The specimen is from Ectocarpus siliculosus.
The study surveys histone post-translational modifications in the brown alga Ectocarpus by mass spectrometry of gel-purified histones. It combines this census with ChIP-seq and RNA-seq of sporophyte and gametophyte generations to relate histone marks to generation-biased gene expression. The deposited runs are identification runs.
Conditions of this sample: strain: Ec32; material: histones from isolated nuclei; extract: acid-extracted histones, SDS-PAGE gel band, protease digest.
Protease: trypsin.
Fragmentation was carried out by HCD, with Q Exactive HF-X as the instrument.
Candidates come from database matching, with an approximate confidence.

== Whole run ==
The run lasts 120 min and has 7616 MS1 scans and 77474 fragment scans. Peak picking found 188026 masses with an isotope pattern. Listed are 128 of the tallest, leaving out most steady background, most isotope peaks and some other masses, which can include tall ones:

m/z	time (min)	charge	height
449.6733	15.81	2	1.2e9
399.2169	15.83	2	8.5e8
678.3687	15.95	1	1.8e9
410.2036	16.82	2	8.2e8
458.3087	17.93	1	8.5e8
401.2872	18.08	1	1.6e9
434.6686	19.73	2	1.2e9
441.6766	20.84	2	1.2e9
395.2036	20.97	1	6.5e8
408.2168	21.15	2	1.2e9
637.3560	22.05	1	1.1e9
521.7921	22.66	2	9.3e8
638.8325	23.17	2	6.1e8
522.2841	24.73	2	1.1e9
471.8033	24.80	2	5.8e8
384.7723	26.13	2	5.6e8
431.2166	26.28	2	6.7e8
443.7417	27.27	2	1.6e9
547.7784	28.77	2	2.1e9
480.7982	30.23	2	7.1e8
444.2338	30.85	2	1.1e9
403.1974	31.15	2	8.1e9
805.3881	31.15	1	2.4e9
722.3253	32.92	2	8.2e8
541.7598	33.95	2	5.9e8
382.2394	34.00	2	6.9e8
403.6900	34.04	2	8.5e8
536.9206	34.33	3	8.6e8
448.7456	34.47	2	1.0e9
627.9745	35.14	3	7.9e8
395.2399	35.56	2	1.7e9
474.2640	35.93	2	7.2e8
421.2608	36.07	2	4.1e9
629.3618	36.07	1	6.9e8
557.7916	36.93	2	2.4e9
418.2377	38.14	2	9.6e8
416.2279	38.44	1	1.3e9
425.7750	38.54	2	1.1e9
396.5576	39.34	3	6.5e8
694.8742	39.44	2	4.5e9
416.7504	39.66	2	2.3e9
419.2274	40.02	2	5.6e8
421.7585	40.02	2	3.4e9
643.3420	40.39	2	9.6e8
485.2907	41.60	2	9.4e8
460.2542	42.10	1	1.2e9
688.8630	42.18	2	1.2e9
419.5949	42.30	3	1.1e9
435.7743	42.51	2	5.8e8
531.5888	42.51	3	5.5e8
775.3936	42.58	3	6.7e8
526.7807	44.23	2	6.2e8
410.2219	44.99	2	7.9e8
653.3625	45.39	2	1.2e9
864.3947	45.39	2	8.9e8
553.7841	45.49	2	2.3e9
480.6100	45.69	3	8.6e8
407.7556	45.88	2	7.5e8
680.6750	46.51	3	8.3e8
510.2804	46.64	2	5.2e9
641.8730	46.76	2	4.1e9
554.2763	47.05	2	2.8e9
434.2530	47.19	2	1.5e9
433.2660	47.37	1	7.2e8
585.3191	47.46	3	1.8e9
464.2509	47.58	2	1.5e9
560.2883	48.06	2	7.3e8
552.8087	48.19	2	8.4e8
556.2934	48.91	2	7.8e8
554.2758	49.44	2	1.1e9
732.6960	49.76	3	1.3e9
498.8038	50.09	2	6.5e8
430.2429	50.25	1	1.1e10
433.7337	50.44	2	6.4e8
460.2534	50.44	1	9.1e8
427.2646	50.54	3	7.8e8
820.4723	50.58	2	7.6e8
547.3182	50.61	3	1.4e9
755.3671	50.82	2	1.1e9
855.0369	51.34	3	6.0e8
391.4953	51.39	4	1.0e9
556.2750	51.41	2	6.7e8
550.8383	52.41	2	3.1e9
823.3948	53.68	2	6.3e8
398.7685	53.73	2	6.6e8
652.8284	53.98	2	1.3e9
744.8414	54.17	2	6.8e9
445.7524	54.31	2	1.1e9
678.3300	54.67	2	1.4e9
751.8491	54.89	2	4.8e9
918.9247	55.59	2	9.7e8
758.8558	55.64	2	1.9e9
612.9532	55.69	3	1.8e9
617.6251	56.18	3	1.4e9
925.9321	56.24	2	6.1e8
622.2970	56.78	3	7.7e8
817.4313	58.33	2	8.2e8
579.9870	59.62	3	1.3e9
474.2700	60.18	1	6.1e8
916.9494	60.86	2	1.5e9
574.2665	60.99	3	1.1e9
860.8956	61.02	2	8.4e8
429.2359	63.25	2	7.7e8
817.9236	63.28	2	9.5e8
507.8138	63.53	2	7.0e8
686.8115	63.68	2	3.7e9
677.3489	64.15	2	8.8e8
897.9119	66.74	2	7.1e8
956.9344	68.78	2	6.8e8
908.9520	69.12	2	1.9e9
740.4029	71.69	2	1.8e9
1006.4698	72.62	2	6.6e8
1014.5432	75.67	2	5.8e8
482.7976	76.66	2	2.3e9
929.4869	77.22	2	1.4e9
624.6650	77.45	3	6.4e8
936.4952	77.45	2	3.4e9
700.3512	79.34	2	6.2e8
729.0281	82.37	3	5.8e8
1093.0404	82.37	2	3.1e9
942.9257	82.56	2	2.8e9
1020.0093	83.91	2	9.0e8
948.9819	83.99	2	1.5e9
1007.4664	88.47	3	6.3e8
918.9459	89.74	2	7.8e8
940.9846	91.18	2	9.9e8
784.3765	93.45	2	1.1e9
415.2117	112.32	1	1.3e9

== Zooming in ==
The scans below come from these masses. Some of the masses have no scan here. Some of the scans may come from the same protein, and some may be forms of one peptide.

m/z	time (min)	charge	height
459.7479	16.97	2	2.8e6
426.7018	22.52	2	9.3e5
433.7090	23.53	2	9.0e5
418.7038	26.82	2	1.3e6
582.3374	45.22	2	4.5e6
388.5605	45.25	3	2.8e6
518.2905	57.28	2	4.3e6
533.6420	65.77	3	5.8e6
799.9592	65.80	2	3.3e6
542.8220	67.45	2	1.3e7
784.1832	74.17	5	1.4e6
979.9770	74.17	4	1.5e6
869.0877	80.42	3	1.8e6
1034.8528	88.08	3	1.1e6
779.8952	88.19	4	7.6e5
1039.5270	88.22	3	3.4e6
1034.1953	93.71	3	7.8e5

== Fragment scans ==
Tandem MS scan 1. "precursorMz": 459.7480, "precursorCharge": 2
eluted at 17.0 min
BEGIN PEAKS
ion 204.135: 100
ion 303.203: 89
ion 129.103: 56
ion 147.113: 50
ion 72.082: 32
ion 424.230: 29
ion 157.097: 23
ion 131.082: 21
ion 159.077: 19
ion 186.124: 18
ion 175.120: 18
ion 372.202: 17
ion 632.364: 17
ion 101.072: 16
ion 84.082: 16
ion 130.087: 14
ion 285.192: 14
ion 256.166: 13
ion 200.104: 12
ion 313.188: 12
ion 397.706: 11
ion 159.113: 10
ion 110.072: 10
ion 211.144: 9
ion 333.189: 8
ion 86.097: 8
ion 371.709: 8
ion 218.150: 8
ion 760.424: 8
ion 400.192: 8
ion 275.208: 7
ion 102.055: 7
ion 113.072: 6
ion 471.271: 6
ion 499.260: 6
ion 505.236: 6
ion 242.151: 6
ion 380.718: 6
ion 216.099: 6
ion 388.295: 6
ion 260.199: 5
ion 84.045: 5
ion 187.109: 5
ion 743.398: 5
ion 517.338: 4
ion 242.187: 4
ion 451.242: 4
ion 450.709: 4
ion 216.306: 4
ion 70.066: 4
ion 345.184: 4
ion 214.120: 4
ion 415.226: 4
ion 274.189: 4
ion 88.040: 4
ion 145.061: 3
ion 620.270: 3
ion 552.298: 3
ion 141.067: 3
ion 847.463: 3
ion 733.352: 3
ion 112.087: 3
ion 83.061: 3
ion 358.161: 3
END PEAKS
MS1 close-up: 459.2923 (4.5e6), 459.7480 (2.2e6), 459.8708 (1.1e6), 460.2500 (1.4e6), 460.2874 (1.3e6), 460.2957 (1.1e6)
What each peak is:
147.113	y1 +K
275.208	y2 +K
388.295	y3 +L
517.338	y4 +E
632.364	y5 +D
760.424	y6 +Q
380.718	y6++
847.463	y7 +S
424.230	y7++
159.077	b2 +AS
129.103	y1-H2O
130.087	y1-NH3
743.398	y6-NH3
371.709	y6-H2O++
372.202	y6-NH3++
415.226	y7-H2O++
141.067	b2-H2O
131.082	a2
451.242	p-NH3++
358.161	int. DEL
84.045	imm E-H2O
84.082	imm K-NH3
86.097	imm L/I
88.040	imm D
101.072	imm Q
102.055	imm E
First choice: ASQDELKK
ID confidence: near certain
Next best: none

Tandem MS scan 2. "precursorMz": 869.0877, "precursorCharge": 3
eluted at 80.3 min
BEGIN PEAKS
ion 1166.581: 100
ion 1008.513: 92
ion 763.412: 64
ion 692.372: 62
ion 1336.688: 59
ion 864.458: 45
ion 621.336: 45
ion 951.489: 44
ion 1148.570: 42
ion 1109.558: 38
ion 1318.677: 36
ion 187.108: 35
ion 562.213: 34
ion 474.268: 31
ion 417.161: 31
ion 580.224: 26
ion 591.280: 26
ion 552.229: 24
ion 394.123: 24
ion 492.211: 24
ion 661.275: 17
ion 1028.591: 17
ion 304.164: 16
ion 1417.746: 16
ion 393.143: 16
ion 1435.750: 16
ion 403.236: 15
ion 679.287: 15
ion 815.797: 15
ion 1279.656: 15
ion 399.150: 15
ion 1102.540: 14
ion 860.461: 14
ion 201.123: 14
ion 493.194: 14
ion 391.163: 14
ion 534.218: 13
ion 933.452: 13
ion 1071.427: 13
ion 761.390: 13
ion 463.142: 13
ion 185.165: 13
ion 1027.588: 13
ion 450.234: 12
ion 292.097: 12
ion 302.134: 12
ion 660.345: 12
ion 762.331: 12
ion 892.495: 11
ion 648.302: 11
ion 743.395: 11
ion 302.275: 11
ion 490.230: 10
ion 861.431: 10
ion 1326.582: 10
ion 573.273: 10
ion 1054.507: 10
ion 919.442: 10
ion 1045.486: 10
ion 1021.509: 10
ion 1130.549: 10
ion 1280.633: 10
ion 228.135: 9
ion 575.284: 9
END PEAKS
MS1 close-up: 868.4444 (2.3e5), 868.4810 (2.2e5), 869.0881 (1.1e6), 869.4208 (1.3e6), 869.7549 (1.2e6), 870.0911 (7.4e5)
What each peak is:
304.164	y2 +ER
403.236	y3 +V
474.268	y4 +A
621.336	y5 +F
692.372	y6 +A
763.412	y7 +A
864.458	y8 +T
951.489	y9 +S
1008.513	y10 +G
1109.558	y11 +T
1166.581	y12 +G
1279.656	y13 +L
1336.688	y14 +G
1435.750	y15 +V
187.108	b2 +SV
302.134	b3 +D
417.161	b4 +D
580.224	b5 +Y
679.287	b6 +V
1071.427	b10
1326.582	b13 +VVG
1148.570	y12-H2O
575.284	y12-NH3++
1318.677	y14-H2O
1417.746	y15-H2O
861.431	y18-NH3++
399.150	b4-H2O
562.213	b5-H2O
661.275	b6-H2O
762.331	b7-H2O
552.229	a5
201.123	int. VT
228.135	int. GLG
292.097	int. SGM(ox)
391.163	int. SGM(ox)V
393.143	int. TSGM(ox)
394.123	int. DDY
493.194	int. VDDY
First choice: SVDDYVTSGM(ox)VVGLGTGSTAAFAVER
ID confidence: near certain
Next best: none

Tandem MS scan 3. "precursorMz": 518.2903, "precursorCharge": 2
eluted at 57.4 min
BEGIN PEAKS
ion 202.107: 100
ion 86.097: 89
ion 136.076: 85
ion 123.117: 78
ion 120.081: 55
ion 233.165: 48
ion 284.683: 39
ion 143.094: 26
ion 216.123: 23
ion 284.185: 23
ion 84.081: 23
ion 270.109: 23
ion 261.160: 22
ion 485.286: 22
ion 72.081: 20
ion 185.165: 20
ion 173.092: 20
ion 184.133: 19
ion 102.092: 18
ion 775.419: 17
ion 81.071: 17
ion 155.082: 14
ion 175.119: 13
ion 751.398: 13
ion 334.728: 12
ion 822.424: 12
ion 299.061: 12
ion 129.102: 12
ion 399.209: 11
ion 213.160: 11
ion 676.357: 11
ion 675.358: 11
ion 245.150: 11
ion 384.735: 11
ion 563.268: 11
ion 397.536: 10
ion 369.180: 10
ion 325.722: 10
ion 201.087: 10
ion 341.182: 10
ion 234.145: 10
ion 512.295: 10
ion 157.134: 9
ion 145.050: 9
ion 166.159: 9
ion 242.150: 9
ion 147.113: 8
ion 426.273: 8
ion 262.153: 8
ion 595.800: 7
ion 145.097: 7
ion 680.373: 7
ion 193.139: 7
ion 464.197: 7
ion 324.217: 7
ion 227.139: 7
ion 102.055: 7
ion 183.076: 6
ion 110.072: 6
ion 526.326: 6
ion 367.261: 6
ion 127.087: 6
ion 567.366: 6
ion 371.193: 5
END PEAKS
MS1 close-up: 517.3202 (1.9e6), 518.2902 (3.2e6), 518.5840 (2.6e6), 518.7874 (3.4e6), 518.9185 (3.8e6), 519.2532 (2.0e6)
What each peak is:
147.113	y1 +K
234.145	y2 +S
464.197	y4 +DD
563.268	y5 +V
676.357	y6 +I
775.419	y7 +V
261.160	b2 +FI
129.102	y1-H2O
233.165	a2
72.081	imm V
84.081	imm K-NH3
86.097	imm L/I
120.081	imm F
First choice: FIVIVDDSK
ID confidence: near certain
Next best: none

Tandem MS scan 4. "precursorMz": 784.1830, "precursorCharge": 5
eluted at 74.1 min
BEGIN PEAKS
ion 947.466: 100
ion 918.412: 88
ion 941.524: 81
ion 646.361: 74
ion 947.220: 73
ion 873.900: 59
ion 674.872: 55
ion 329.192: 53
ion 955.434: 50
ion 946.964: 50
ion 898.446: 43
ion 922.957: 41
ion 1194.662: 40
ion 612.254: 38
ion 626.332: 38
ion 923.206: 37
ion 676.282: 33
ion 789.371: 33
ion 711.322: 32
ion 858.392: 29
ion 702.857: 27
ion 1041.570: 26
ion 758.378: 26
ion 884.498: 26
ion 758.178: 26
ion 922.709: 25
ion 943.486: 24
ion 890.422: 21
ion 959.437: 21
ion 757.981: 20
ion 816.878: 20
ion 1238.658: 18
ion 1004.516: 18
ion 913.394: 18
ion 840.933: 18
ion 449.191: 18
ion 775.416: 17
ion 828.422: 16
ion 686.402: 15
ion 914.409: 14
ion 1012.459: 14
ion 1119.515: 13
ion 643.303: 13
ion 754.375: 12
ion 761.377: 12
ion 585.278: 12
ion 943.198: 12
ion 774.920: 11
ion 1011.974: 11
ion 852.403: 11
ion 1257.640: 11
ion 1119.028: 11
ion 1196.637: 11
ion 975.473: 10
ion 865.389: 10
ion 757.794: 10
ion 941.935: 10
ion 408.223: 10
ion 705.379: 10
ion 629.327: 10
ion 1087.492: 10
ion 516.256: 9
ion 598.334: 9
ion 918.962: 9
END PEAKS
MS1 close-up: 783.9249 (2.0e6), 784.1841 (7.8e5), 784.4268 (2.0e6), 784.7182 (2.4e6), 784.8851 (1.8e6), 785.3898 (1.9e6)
What each peak is:
1041.570	y10
1257.640	y12 +TD
629.327	y12++
702.857	y13++ +F
840.933	y15++ +LY
898.446	y16++ +D
1004.516	y18++ +IV
643.303	b5
828.422	b7 +GK
816.878	b14++
873.900	b15++ +N
955.434	b16++ +Y
1011.974	b17++ +I
1119.028	b19++ +VD
959.437	b24+++
865.389	b15-NH3++
First choice: LREEDGKPYVTDNDNYIVDLYFTDPIKDANQAGK
ID confidence: very likely
Next best: none
Probable second peptide in the scan: FAGPPGVGPTPFLPGR [z=2] - y3 329.192, b7 626.332, y6 686.402, y8 884.498, y9 941.524, y12 1194.662, b13 1238.658

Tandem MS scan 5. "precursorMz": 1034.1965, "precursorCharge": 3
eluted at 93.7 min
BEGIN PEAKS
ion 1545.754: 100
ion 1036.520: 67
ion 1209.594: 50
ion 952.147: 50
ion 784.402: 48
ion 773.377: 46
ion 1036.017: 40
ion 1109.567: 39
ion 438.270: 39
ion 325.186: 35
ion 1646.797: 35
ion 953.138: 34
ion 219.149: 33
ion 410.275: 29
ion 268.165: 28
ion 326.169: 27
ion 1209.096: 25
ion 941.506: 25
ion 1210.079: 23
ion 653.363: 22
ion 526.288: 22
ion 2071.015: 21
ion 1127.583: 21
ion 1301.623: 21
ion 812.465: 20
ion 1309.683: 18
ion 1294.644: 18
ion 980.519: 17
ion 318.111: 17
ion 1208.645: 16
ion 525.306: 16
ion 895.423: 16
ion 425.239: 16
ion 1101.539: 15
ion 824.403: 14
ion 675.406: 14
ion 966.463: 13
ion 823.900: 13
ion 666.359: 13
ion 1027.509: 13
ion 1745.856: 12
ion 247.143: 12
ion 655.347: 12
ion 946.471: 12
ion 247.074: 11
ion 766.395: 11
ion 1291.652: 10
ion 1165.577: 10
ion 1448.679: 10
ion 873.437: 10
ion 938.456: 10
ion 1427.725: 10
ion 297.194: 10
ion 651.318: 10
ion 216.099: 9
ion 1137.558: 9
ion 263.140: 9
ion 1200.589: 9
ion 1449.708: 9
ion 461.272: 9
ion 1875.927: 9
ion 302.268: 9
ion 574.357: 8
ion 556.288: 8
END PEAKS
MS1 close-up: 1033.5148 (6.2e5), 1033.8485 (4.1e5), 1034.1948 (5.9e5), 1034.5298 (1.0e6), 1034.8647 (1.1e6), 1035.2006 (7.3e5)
What each peak is:
461.272	y4
574.357	y5 +L
675.406	y6 +T
812.465	y7 +H
941.506	y8 +E
1301.623	y10 +C(pam)W
651.318	y10++
1448.679	y11 +F
1545.754	y12 +P
773.377	y12++
1646.797	y13 +T
823.900	y13++
1745.856	y14 +V
873.437	y14++
2071.015	y17 +PVE
1036.017	y17++
1101.539	y18++ +M
1165.577	y20++ +GA
1209.096	y21++ +S
1427.725	y26++
952.147	y26+++
247.143	b2 +FV
1127.583	b12
1027.509	y17-NH3++
1200.589	y21-NH3++
1109.567	b12-H2O
1208.645	b13-H2O
219.149	a2
216.099	int. NT
268.165	int. PGL
325.186	int. PGLG
326.169	int. PVE
425.239	int. PVEV
438.270	int. PGLGI
525.306	int. PGLGIS
526.288	int. PVEVT
824.403	y13++ isotope
1036.520	y17++ isotope
1209.594	y21++ isotope
First choice: FVPGLGISGAMPVEVTPFC(pam)WEHTLNTVK
ID confidence: likely
Next best: none

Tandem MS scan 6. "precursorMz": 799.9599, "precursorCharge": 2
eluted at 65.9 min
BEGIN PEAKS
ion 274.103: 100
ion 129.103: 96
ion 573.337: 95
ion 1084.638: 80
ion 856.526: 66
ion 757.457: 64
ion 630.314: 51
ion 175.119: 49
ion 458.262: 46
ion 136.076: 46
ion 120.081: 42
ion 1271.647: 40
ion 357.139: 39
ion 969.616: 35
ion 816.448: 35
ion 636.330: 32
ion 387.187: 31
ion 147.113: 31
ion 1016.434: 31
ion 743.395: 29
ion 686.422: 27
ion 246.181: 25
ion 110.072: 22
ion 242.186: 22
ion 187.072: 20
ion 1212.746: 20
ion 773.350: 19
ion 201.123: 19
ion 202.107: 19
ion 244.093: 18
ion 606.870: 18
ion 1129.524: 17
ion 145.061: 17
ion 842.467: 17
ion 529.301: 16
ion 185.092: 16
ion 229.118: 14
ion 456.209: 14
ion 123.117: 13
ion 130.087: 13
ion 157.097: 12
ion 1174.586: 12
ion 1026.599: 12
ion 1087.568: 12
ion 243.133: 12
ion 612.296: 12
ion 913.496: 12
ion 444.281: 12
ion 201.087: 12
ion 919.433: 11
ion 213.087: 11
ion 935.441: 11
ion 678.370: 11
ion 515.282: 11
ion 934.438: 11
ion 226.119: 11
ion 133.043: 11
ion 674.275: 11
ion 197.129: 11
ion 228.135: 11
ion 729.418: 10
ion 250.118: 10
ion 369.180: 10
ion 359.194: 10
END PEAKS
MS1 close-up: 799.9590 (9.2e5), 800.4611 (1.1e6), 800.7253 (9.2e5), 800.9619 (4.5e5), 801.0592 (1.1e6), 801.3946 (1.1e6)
What each peak is:
175.119	y1 +R
573.337	y5
686.422	y6 +I
757.457	y7 +A
856.526	y8 +V
969.616	y9 +I
1084.638	y10 +D
1212.746	y11 +K
606.870	y11++
145.061	b2 +SG
274.103	b3 +E
387.187	b4 +L
515.282	b5 +K
630.314	b6 +D
743.395	b7 +I
842.467	b8 +V
913.496	b9 +A
369.180	b4-H2O
612.296	b6-H2O
359.194	a4
187.072	int. GE
201.123	int. SI
229.118	int. DI
242.186	int. LK
243.133	int. EL
First choice: SGELKDIVAIPTSIR
ID confidence: near certain
Next best: none
Probable second peptide in the scan: M(ox)PSVEGGVGGELPSGDVSVTAPDVK [z=3] - y1 147.113, y2 246.181, y4 458.262, y5 529.301, y7 729.418, b8 773.350, y8 816.448, b11 1016.434, y11 1087.568, b12 1129.524, y13 1271.647

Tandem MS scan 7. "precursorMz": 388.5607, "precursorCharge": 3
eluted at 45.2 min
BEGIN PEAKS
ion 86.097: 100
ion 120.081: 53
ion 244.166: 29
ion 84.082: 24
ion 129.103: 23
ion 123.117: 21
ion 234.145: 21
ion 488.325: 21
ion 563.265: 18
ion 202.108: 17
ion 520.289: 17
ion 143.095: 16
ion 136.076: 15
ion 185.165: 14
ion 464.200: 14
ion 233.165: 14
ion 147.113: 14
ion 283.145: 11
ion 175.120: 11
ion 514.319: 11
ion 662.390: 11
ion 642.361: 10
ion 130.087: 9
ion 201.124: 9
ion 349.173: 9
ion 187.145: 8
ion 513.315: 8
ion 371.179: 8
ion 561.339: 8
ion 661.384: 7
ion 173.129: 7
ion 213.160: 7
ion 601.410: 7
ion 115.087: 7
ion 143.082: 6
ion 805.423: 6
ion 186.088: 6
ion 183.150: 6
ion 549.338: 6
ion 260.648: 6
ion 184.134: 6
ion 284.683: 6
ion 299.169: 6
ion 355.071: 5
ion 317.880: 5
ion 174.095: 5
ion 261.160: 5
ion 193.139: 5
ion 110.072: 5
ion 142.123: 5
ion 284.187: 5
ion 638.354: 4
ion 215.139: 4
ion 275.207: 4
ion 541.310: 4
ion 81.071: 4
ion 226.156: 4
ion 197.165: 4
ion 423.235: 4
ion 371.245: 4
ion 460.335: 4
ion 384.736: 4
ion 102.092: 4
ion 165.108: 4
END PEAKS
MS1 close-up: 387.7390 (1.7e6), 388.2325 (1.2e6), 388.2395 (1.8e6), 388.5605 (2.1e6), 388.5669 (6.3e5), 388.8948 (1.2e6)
Compared with scan 3, the neutral mass is about 128.09 Da heavier. Shared peaks include scan 3's y1, y2, y4 and y5.
What each peak is:
147.113	y1 +K
234.145	y2 +S
349.173	y3 +D
464.200	y4 +D
563.265	y5 +V
488.325	b4
601.410	b5 +I
129.103	y1-H2O
130.087	y1-NH3
371.245	b3-H2O
84.082	imm K-NH3
86.097	imm L/I
120.081	imm F
First choice: KFIVIVDDSK
ID confidence: near certain
Next best: none

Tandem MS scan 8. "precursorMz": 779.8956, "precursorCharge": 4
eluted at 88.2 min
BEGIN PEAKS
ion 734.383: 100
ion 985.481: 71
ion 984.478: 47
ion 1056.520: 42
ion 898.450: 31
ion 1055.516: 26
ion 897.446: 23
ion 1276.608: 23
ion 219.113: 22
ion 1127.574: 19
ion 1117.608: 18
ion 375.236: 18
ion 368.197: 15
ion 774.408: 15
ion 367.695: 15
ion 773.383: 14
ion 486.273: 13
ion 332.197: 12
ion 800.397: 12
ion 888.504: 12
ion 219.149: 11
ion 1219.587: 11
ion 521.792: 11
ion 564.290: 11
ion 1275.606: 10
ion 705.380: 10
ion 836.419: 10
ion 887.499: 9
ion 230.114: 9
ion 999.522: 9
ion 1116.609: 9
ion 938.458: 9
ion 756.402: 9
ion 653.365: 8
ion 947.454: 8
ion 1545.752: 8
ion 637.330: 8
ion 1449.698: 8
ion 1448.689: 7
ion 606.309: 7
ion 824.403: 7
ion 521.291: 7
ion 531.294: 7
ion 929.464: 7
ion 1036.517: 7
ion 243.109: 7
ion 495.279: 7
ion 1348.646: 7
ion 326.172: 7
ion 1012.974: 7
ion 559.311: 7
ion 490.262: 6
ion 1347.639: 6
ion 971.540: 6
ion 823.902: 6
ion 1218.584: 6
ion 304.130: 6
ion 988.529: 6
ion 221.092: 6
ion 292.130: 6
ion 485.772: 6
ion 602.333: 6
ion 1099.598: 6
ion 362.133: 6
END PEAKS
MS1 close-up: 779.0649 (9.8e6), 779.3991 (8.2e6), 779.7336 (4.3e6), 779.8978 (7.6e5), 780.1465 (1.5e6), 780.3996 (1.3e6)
What each peak is:
1127.574	y9
564.290	y9++
1448.689	y11 +FC(pam)
1545.752	y12 +P
773.383	y12++
823.902	y13++ +T
929.464	y15-NH3++
219.149	a2
332.197	a3
824.403	y13++ isotope
1449.698	y11 isotope
First choice: FVP(ox)GLGISGAMPVEVTPFC(pam)WEHTLNTVK
ID confidence: long shot
Next best: FVPGLGISGAM(ox)PVEVTPFC(pam)WEHTLNTVK, long shot

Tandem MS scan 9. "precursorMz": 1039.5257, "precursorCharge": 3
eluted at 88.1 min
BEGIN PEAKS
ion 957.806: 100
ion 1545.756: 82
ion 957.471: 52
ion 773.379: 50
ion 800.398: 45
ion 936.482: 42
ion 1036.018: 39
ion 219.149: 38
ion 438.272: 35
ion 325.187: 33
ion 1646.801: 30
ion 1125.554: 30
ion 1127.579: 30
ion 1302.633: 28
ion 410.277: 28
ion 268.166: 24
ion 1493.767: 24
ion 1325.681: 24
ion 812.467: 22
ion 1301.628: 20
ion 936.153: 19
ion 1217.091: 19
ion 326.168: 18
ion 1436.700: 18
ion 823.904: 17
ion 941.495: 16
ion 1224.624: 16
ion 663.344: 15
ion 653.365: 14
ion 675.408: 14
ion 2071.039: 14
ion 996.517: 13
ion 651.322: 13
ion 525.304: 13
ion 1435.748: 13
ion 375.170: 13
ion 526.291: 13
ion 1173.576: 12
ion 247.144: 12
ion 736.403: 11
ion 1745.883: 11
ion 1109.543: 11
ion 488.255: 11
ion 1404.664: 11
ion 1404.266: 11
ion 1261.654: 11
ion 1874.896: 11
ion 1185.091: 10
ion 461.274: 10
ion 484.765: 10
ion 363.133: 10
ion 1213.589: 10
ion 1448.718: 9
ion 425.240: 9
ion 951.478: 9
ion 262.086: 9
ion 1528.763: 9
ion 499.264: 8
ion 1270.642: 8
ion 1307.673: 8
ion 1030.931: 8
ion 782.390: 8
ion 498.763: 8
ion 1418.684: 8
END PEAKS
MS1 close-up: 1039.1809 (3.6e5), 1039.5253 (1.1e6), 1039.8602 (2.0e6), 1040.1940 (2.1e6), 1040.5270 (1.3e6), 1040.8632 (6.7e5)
What each peak is:
461.274	y4
675.408	y6 +TL
812.467	y7 +H
941.495	y8 +E
1127.579	y9 +W
1301.628	y10 +C(pam)
651.322	y10++
1448.718	y11 +F
1545.756	y12 +P
773.379	y12++
1646.801	y13 +T
823.904	y13++
1745.883	y14 +V
1874.896	y15 +E
2071.039	y17 +PV
1036.018	y17++
1109.543	y18++ +M(ox)
1173.576	y20++ +GA
1217.091	y21++ +S
247.144	b2 +FV
1185.091	y21-CH4SO++
1125.554	b12-H2O
1224.624	b13-H2O
219.149	a2
268.166	int. PGL
325.187	int. PGLG
363.133	int. SGAM(ox)
425.240	int. PVEV
438.272	int. PGLGI
525.304	int. PGLGIS
526.291	int. PVEVT
1302.633	y10 isotope
First choice: FVPGLGISGAM(ox)PVEVTPFC(pam)WEHTLNTVK
ID confidence: very likely
Next best: none

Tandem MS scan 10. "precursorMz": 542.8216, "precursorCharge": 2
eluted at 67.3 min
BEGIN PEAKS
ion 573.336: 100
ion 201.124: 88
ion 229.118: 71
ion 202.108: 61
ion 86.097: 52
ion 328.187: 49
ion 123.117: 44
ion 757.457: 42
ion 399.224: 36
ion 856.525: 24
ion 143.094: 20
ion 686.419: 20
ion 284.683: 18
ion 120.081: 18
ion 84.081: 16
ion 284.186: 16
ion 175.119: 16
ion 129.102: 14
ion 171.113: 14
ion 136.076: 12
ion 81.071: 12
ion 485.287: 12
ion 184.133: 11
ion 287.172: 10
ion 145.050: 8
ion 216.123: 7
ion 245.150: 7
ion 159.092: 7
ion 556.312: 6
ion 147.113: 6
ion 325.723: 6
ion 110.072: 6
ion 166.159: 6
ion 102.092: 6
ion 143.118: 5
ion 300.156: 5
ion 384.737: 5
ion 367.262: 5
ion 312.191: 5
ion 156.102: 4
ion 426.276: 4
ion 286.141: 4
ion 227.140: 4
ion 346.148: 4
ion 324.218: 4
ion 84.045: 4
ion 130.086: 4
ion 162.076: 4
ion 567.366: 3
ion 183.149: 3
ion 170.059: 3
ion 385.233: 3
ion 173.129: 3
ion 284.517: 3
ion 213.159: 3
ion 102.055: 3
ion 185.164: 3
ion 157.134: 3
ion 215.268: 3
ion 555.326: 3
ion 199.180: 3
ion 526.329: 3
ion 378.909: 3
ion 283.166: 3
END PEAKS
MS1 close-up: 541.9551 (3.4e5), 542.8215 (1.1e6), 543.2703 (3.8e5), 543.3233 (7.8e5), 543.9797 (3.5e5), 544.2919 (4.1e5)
Compared with scan 6, the neutral mass is about 514.28 Da lighter. Shared peaks include scan 6's y1, y5, y6, y7 and y8. Shifted by that mass: that scan's b7 to 229.118 (b2 here), b8 to 328.187 (b3 here), b9 to 399.224 (b4 here).
What each peak is:
175.119	y1 +R
573.336	y5
287.172	y5++
686.419	y6 +I
757.457	y7 +A
856.525	y8 +V
229.118	b2 +DI
328.187	b3 +V
399.224	b4 +A
555.326	y5-H2O
556.312	y5-NH3
201.124	a2
143.118	int. VA-CO
171.113	int. VA
185.164	int. IV-CO
213.159	int. IV
286.141	int. PTS
312.191	int. IPT
86.097	imm L/I
First choice: DIVAIPTSIR
ID confidence: near certain
Next best: none

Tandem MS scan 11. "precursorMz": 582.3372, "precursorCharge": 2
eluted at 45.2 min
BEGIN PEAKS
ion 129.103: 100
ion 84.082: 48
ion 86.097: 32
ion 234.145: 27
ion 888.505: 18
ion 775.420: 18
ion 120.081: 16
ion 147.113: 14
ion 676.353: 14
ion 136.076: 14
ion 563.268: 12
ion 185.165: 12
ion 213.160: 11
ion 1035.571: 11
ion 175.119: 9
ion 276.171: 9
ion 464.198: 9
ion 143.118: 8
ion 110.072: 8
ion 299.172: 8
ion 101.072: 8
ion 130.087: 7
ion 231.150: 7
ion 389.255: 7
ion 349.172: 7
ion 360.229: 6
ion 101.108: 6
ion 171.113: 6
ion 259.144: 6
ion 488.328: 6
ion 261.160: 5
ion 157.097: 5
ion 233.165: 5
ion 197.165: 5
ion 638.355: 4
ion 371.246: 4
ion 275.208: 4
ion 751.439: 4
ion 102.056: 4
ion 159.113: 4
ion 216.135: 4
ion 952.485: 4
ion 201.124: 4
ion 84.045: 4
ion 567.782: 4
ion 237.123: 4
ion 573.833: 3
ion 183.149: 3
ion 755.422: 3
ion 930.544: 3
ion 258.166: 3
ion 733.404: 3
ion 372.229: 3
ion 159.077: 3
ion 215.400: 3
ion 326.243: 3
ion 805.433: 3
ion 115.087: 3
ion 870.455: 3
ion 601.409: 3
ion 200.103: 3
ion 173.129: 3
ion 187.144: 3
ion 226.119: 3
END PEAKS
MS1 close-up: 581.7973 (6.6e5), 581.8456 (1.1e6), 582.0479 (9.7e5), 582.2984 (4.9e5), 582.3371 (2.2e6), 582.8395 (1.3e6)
Same neutral mass as scan 7, at another charge and at about the same time. The peaks in common include scan 7's b4, b5, y1, y2, y3, y4 and y5.
What each peak is:
147.113	y1 +K
234.145	y2 +S
349.172	y3 +D
464.198	y4 +D
563.268	y5 +V
676.353	y6 +I
775.420	y7 +V
888.505	y8 +I
1035.571	y9 +F
276.171	b2 +KF
389.255	b3 +I
488.328	b4 +V
601.409	b5 +I
129.103	y1-H2O
130.087	y1-NH3
216.135	y2-H2O
259.144	b2-NH3
371.246	b3-H2O
372.229	b3-NH3
101.108	a1
185.165	int. IV-CO
213.160	int. IV
233.165	int. FI-CO
261.160	int. FI
326.243	int. IVI
360.229	int. FIV
84.082	imm K-NH3
86.097	imm L/I
120.081	imm F
First choice: KFIVIVDDSK
ID confidence: near certain
Next best: none

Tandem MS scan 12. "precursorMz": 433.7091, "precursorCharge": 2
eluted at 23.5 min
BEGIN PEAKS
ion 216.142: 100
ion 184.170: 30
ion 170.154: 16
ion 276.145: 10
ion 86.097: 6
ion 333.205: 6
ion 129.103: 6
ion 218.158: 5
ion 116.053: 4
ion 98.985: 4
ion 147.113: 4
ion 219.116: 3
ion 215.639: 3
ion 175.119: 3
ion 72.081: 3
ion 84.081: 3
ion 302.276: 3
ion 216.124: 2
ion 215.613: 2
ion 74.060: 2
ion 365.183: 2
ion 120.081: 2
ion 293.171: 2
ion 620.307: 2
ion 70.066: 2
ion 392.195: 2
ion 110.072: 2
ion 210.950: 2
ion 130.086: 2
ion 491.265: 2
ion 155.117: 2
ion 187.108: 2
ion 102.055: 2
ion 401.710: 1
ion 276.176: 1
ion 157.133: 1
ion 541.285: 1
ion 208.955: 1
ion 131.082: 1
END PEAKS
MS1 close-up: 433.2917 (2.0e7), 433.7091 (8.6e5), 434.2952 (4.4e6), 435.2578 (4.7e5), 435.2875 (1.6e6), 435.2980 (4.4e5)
What each peak is:
147.113	y1 +K
392.195	y3 +C(pam)A
491.265	y4 +V
620.307	y5 +E
129.103	y1-H2O
130.086	y1-NH3
219.116	a2
401.710	p-CH4SO++
72.081	imm V
84.081	imm K-NH3
102.055	imm E
First choice: M(ox)VEVC(pam)AK
ID confidence: toss-up
Next best: none

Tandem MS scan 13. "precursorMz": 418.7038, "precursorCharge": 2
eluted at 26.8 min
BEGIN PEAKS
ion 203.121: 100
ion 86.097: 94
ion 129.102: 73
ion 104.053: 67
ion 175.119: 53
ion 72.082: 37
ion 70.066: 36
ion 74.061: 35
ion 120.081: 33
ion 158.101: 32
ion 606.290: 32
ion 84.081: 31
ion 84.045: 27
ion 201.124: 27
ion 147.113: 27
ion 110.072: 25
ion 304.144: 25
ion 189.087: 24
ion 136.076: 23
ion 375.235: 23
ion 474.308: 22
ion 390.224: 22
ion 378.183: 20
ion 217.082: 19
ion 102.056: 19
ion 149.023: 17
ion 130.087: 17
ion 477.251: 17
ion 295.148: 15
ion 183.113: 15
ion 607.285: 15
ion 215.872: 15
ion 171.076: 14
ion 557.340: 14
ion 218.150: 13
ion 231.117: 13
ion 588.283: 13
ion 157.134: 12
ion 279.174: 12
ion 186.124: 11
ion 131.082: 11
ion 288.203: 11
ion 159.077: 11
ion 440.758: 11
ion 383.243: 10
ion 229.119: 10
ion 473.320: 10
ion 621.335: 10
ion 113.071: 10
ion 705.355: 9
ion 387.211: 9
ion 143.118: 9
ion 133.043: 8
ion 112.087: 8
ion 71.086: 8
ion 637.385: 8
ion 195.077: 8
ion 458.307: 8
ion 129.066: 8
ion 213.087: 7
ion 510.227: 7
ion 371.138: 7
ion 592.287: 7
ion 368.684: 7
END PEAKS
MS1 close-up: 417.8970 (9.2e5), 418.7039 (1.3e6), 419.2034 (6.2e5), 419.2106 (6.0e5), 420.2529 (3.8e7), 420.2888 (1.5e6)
What each peak is:
147.113	y1 +K
218.150	y2 +A
378.183	y3 +C(cam)
477.251	y4 +V
606.290	y5 +E
705.355	y6 +V
231.117	b2 +MV
129.102	y1-H2O
130.087	y1-NH3
201.124	y2-NH3
588.283	y5-H2O
203.121	a2
72.082	imm V
84.045	imm E-H2O
84.081	imm K-NH3
102.056	imm E
104.053	imm M
133.043	imm C(cam)
First choice: MVEVC(cam)AK
ID confidence: near certain
Next best: none

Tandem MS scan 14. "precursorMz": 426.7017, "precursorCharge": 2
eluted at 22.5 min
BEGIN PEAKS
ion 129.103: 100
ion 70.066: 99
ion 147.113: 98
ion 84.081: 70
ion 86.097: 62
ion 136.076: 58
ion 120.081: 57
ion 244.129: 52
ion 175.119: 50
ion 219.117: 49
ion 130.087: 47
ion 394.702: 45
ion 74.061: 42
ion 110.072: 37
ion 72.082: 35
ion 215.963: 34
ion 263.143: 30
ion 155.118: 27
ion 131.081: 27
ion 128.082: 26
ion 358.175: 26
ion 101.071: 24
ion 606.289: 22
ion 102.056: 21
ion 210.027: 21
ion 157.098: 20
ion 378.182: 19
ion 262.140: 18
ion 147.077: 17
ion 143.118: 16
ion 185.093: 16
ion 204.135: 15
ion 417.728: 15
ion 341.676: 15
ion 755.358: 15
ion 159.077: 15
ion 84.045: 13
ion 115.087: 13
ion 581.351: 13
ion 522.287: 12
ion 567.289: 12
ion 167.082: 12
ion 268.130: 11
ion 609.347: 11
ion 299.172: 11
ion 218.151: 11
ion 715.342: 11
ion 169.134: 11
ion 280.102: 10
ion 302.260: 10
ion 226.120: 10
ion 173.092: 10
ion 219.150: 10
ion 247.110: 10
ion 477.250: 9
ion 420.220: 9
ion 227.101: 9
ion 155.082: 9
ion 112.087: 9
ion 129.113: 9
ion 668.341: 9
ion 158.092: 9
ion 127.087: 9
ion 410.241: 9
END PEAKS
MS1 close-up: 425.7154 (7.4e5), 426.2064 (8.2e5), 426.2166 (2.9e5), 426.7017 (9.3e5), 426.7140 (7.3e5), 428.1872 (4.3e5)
Relative to scan 13, this peptide measures about 16.00 Da heavier. The peaks in common include scan 13's y1, y2, y3, y4 and y5. Shifted by that mass: scan 13's b2 to 247.110.
What each peak is:
147.113	y1 +K
218.151	y2 +A
378.182	y3 +C(cam)
477.250	y4 +V
606.289	y5 +E
247.110	b2 +M(ox)V
129.103	y1-H2O
130.087	y1-NH3
219.117	a2
394.702	p-CH4SO++
72.082	imm V
84.045	imm E-H2O
84.081	imm K-NH3
102.056	imm E
First choice: M(ox)VEVC(cam)AK
ID confidence: near certain
Next best: none

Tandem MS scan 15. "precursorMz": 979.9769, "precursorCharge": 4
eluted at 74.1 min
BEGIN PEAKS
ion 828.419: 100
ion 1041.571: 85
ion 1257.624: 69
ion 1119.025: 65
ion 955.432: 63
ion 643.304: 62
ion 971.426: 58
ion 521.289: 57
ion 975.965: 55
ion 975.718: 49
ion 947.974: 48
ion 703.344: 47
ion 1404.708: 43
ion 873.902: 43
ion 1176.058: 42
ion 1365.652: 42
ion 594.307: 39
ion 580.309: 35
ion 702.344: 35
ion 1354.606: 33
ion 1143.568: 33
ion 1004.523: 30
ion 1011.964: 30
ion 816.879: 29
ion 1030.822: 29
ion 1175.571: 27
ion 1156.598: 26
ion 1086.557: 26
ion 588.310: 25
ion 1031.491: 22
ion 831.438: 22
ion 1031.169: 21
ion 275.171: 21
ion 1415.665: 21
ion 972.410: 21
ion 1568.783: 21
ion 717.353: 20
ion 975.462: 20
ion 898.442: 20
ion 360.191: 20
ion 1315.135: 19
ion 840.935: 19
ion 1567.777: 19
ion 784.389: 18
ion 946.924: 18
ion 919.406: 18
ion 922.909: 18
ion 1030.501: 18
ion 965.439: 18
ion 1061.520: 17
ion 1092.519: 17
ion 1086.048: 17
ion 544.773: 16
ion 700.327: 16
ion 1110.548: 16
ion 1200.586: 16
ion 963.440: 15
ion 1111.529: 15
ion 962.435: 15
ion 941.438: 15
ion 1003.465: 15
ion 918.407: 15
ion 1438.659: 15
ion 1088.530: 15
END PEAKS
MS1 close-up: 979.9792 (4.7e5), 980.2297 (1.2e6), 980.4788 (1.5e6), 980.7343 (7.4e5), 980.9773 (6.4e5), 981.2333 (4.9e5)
The same neutral mass as scan 4, at another charge and at about the same time. Recurring here: that scan's b16++, b17++, b19++, y10, y12, y15++, y16++ and y18++.
What each peak is:
275.171	y3 +AGK
588.310	y6 +ANQ
703.344	y7 +D
831.438	y8 +K
1041.571	y10 +PI
521.289	y10++
1156.598	y11 +D
1257.624	y12 +T
1404.708	y13 +F
1567.777	y14 +Y
784.389	y14++
840.935	y15++ +L
898.442	y16++ +D
947.974	y17++ +V
1004.523	y18++ +I
1086.048	y19++ +Y
1200.586	y21++ +DN
1315.135	y23++ +DN
1365.652	y24++ +T
1030.501	y27+++ +PYV
643.304	b5
700.327	b6 +G
828.419	b7 +K
1088.530	b9 +PY
544.773	b9++
594.307	b10++ +V
702.344	b12++ +TD
816.879	b14++ +ND
873.902	b15++ +N
955.432	b16++ +Y
1011.964	b17++ +I
1061.520	b18++ +V
1119.025	b19++ +D
1175.571	b20++ +L
1438.659	b24++
1110.548	b28+++
946.924	b16-NH3++
1003.465	b17-NH3++
975.462	p-H2O++++
975.718	p-NH3++++
360.191	int. PYV
975.965	p-NH3++++ isotope
1086.557	y19++ isotope
1568.783	y14 isotope
First choice: LREEDGKPYVTDNDNYIVDLYFTDPIKDANQAGK
ID confidence: near certain
Next best: none

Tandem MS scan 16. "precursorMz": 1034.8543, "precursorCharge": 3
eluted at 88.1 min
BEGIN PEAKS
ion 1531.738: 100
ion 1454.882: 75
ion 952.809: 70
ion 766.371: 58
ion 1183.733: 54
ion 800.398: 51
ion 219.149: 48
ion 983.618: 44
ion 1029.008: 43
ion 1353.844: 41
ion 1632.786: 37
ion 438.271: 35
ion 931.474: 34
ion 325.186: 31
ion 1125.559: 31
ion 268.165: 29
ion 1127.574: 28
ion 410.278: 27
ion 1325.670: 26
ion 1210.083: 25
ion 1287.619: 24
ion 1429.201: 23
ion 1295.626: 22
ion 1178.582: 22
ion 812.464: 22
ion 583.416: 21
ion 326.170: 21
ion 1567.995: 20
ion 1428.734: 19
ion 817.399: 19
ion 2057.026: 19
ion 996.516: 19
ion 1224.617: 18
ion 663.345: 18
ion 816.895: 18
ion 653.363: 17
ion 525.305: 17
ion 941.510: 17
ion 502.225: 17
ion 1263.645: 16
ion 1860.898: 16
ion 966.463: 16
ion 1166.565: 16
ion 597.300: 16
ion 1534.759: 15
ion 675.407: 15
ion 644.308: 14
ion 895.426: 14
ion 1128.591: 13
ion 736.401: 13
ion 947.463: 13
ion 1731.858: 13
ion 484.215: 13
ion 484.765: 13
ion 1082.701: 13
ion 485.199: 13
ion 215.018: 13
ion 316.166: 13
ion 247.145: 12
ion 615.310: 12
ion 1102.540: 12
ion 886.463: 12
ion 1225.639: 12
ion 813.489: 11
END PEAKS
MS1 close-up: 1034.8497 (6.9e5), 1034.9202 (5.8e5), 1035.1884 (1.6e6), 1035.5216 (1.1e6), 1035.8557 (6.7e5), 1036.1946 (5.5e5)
Against scan 9, this peptide measures about 14.01 Da lighter. Recurring here: scan 9's b2, y6, y7, y8 and y9. Shifted by that mass, divided by the ion's charge: scan 9's y10 to 1287.619, y10++ to 644.308, y12 to 1531.738, y12++ to 766.371, y13 to 1632.786.
What each peak is:
675.407	y6
812.464	y7 +H
941.510	y8 +E
1127.574	y9 +W
1287.619	y10 +C(cam)
644.308	y10++
1531.738	y12 +PF
766.371	y12++
1632.786	y13 +T
816.895	y13++
1731.858	y14 +V
1860.898	y15 +E
2057.026	y17 +PV
1029.008	y17++
1102.540	y18++ +M(ox)
1166.565	y20++ +GA
1210.083	y21++ +S
1428.734	y26++
952.809	y26+++
247.145	b2 +FV
1429.201	b26++
1125.559	b12-H2O
219.149	a2
268.165	int. PGL
325.186	int. PGLG
326.170	int. PVE
438.271	int. PGLGI
525.305	int. PGLGIS
817.399	y13++ isotope
First choice: FVPGLGISGAM(ox)PVEVTPFC(cam)WEHTLNTVK
ID confidence: near certain
Next best: none
Probable second peptide in the scan: ATGSNAITGITVGLETPILIK [z=2] - b6 502.225, y5 583.416, b7 615.310, b10 886.463, y9 983.618, y11 1183.733, y13 1353.844, y14 1454.882

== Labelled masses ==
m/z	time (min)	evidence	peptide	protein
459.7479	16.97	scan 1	ASQDELKK	RPI
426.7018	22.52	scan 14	M(ox)VEVC(cam)AK	RPI
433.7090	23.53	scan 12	M(ox)VEVC(pam)AK (only a guess)	RPI, if the peptide is right
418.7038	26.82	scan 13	MVEVC(cam)AK	RPI
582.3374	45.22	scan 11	KFIVIVDDSK	RPI
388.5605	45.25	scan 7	KFIVIVDDSK	RPI
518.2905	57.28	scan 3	FIVIVDDSK	RPI
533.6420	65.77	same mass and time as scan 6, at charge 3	SGELKDIVAIPTSIR	RPI
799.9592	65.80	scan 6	SGELKDIVAIPTSIR	RPI
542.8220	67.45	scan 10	DIVAIPTSIR	RPI
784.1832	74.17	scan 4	LREEDGKPYVTDNDNYIVDLYFTDPIKDANQAGK	RPI
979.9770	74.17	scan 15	LREEDGKPYVTDNDNYIVDLYFTDPIKDANQAGK	RPI
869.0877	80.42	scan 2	SVDDYVTSGM(ox)VVGLGTGSTAAFAVER	RPI
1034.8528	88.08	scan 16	FVPGLGISGAM(ox)PVEVTPFC(cam)WEHTLNTVK	RPI
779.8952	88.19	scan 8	FVP(ox)GLGISGAMPVEVTPFC(pam)WEHTLNTVK (only a guess)	RPI, if the peptide is right
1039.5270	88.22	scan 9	FVPGLGISGAM(ox)PVEVTPFC(pam)WEHTLNTVK	RPI
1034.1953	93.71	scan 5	FVPGLGISGAMPVEVTPFC(pam)WEHTLNTVK (uncertain)	RPI, if the peptide is right

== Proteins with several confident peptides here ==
- Scans 1, 2, 3, 4, 6, 7, 9, 10, 11, 13, 14, 15 and 16: 9 peptides of ribose-5-phosphate isomerase (RPI, D8LDV8). These scans cover residues 2-9, 15-40, 47-61, 111-155 and 167-200 of its 234 residues. Scans 5, 8 and 12 may belong here too.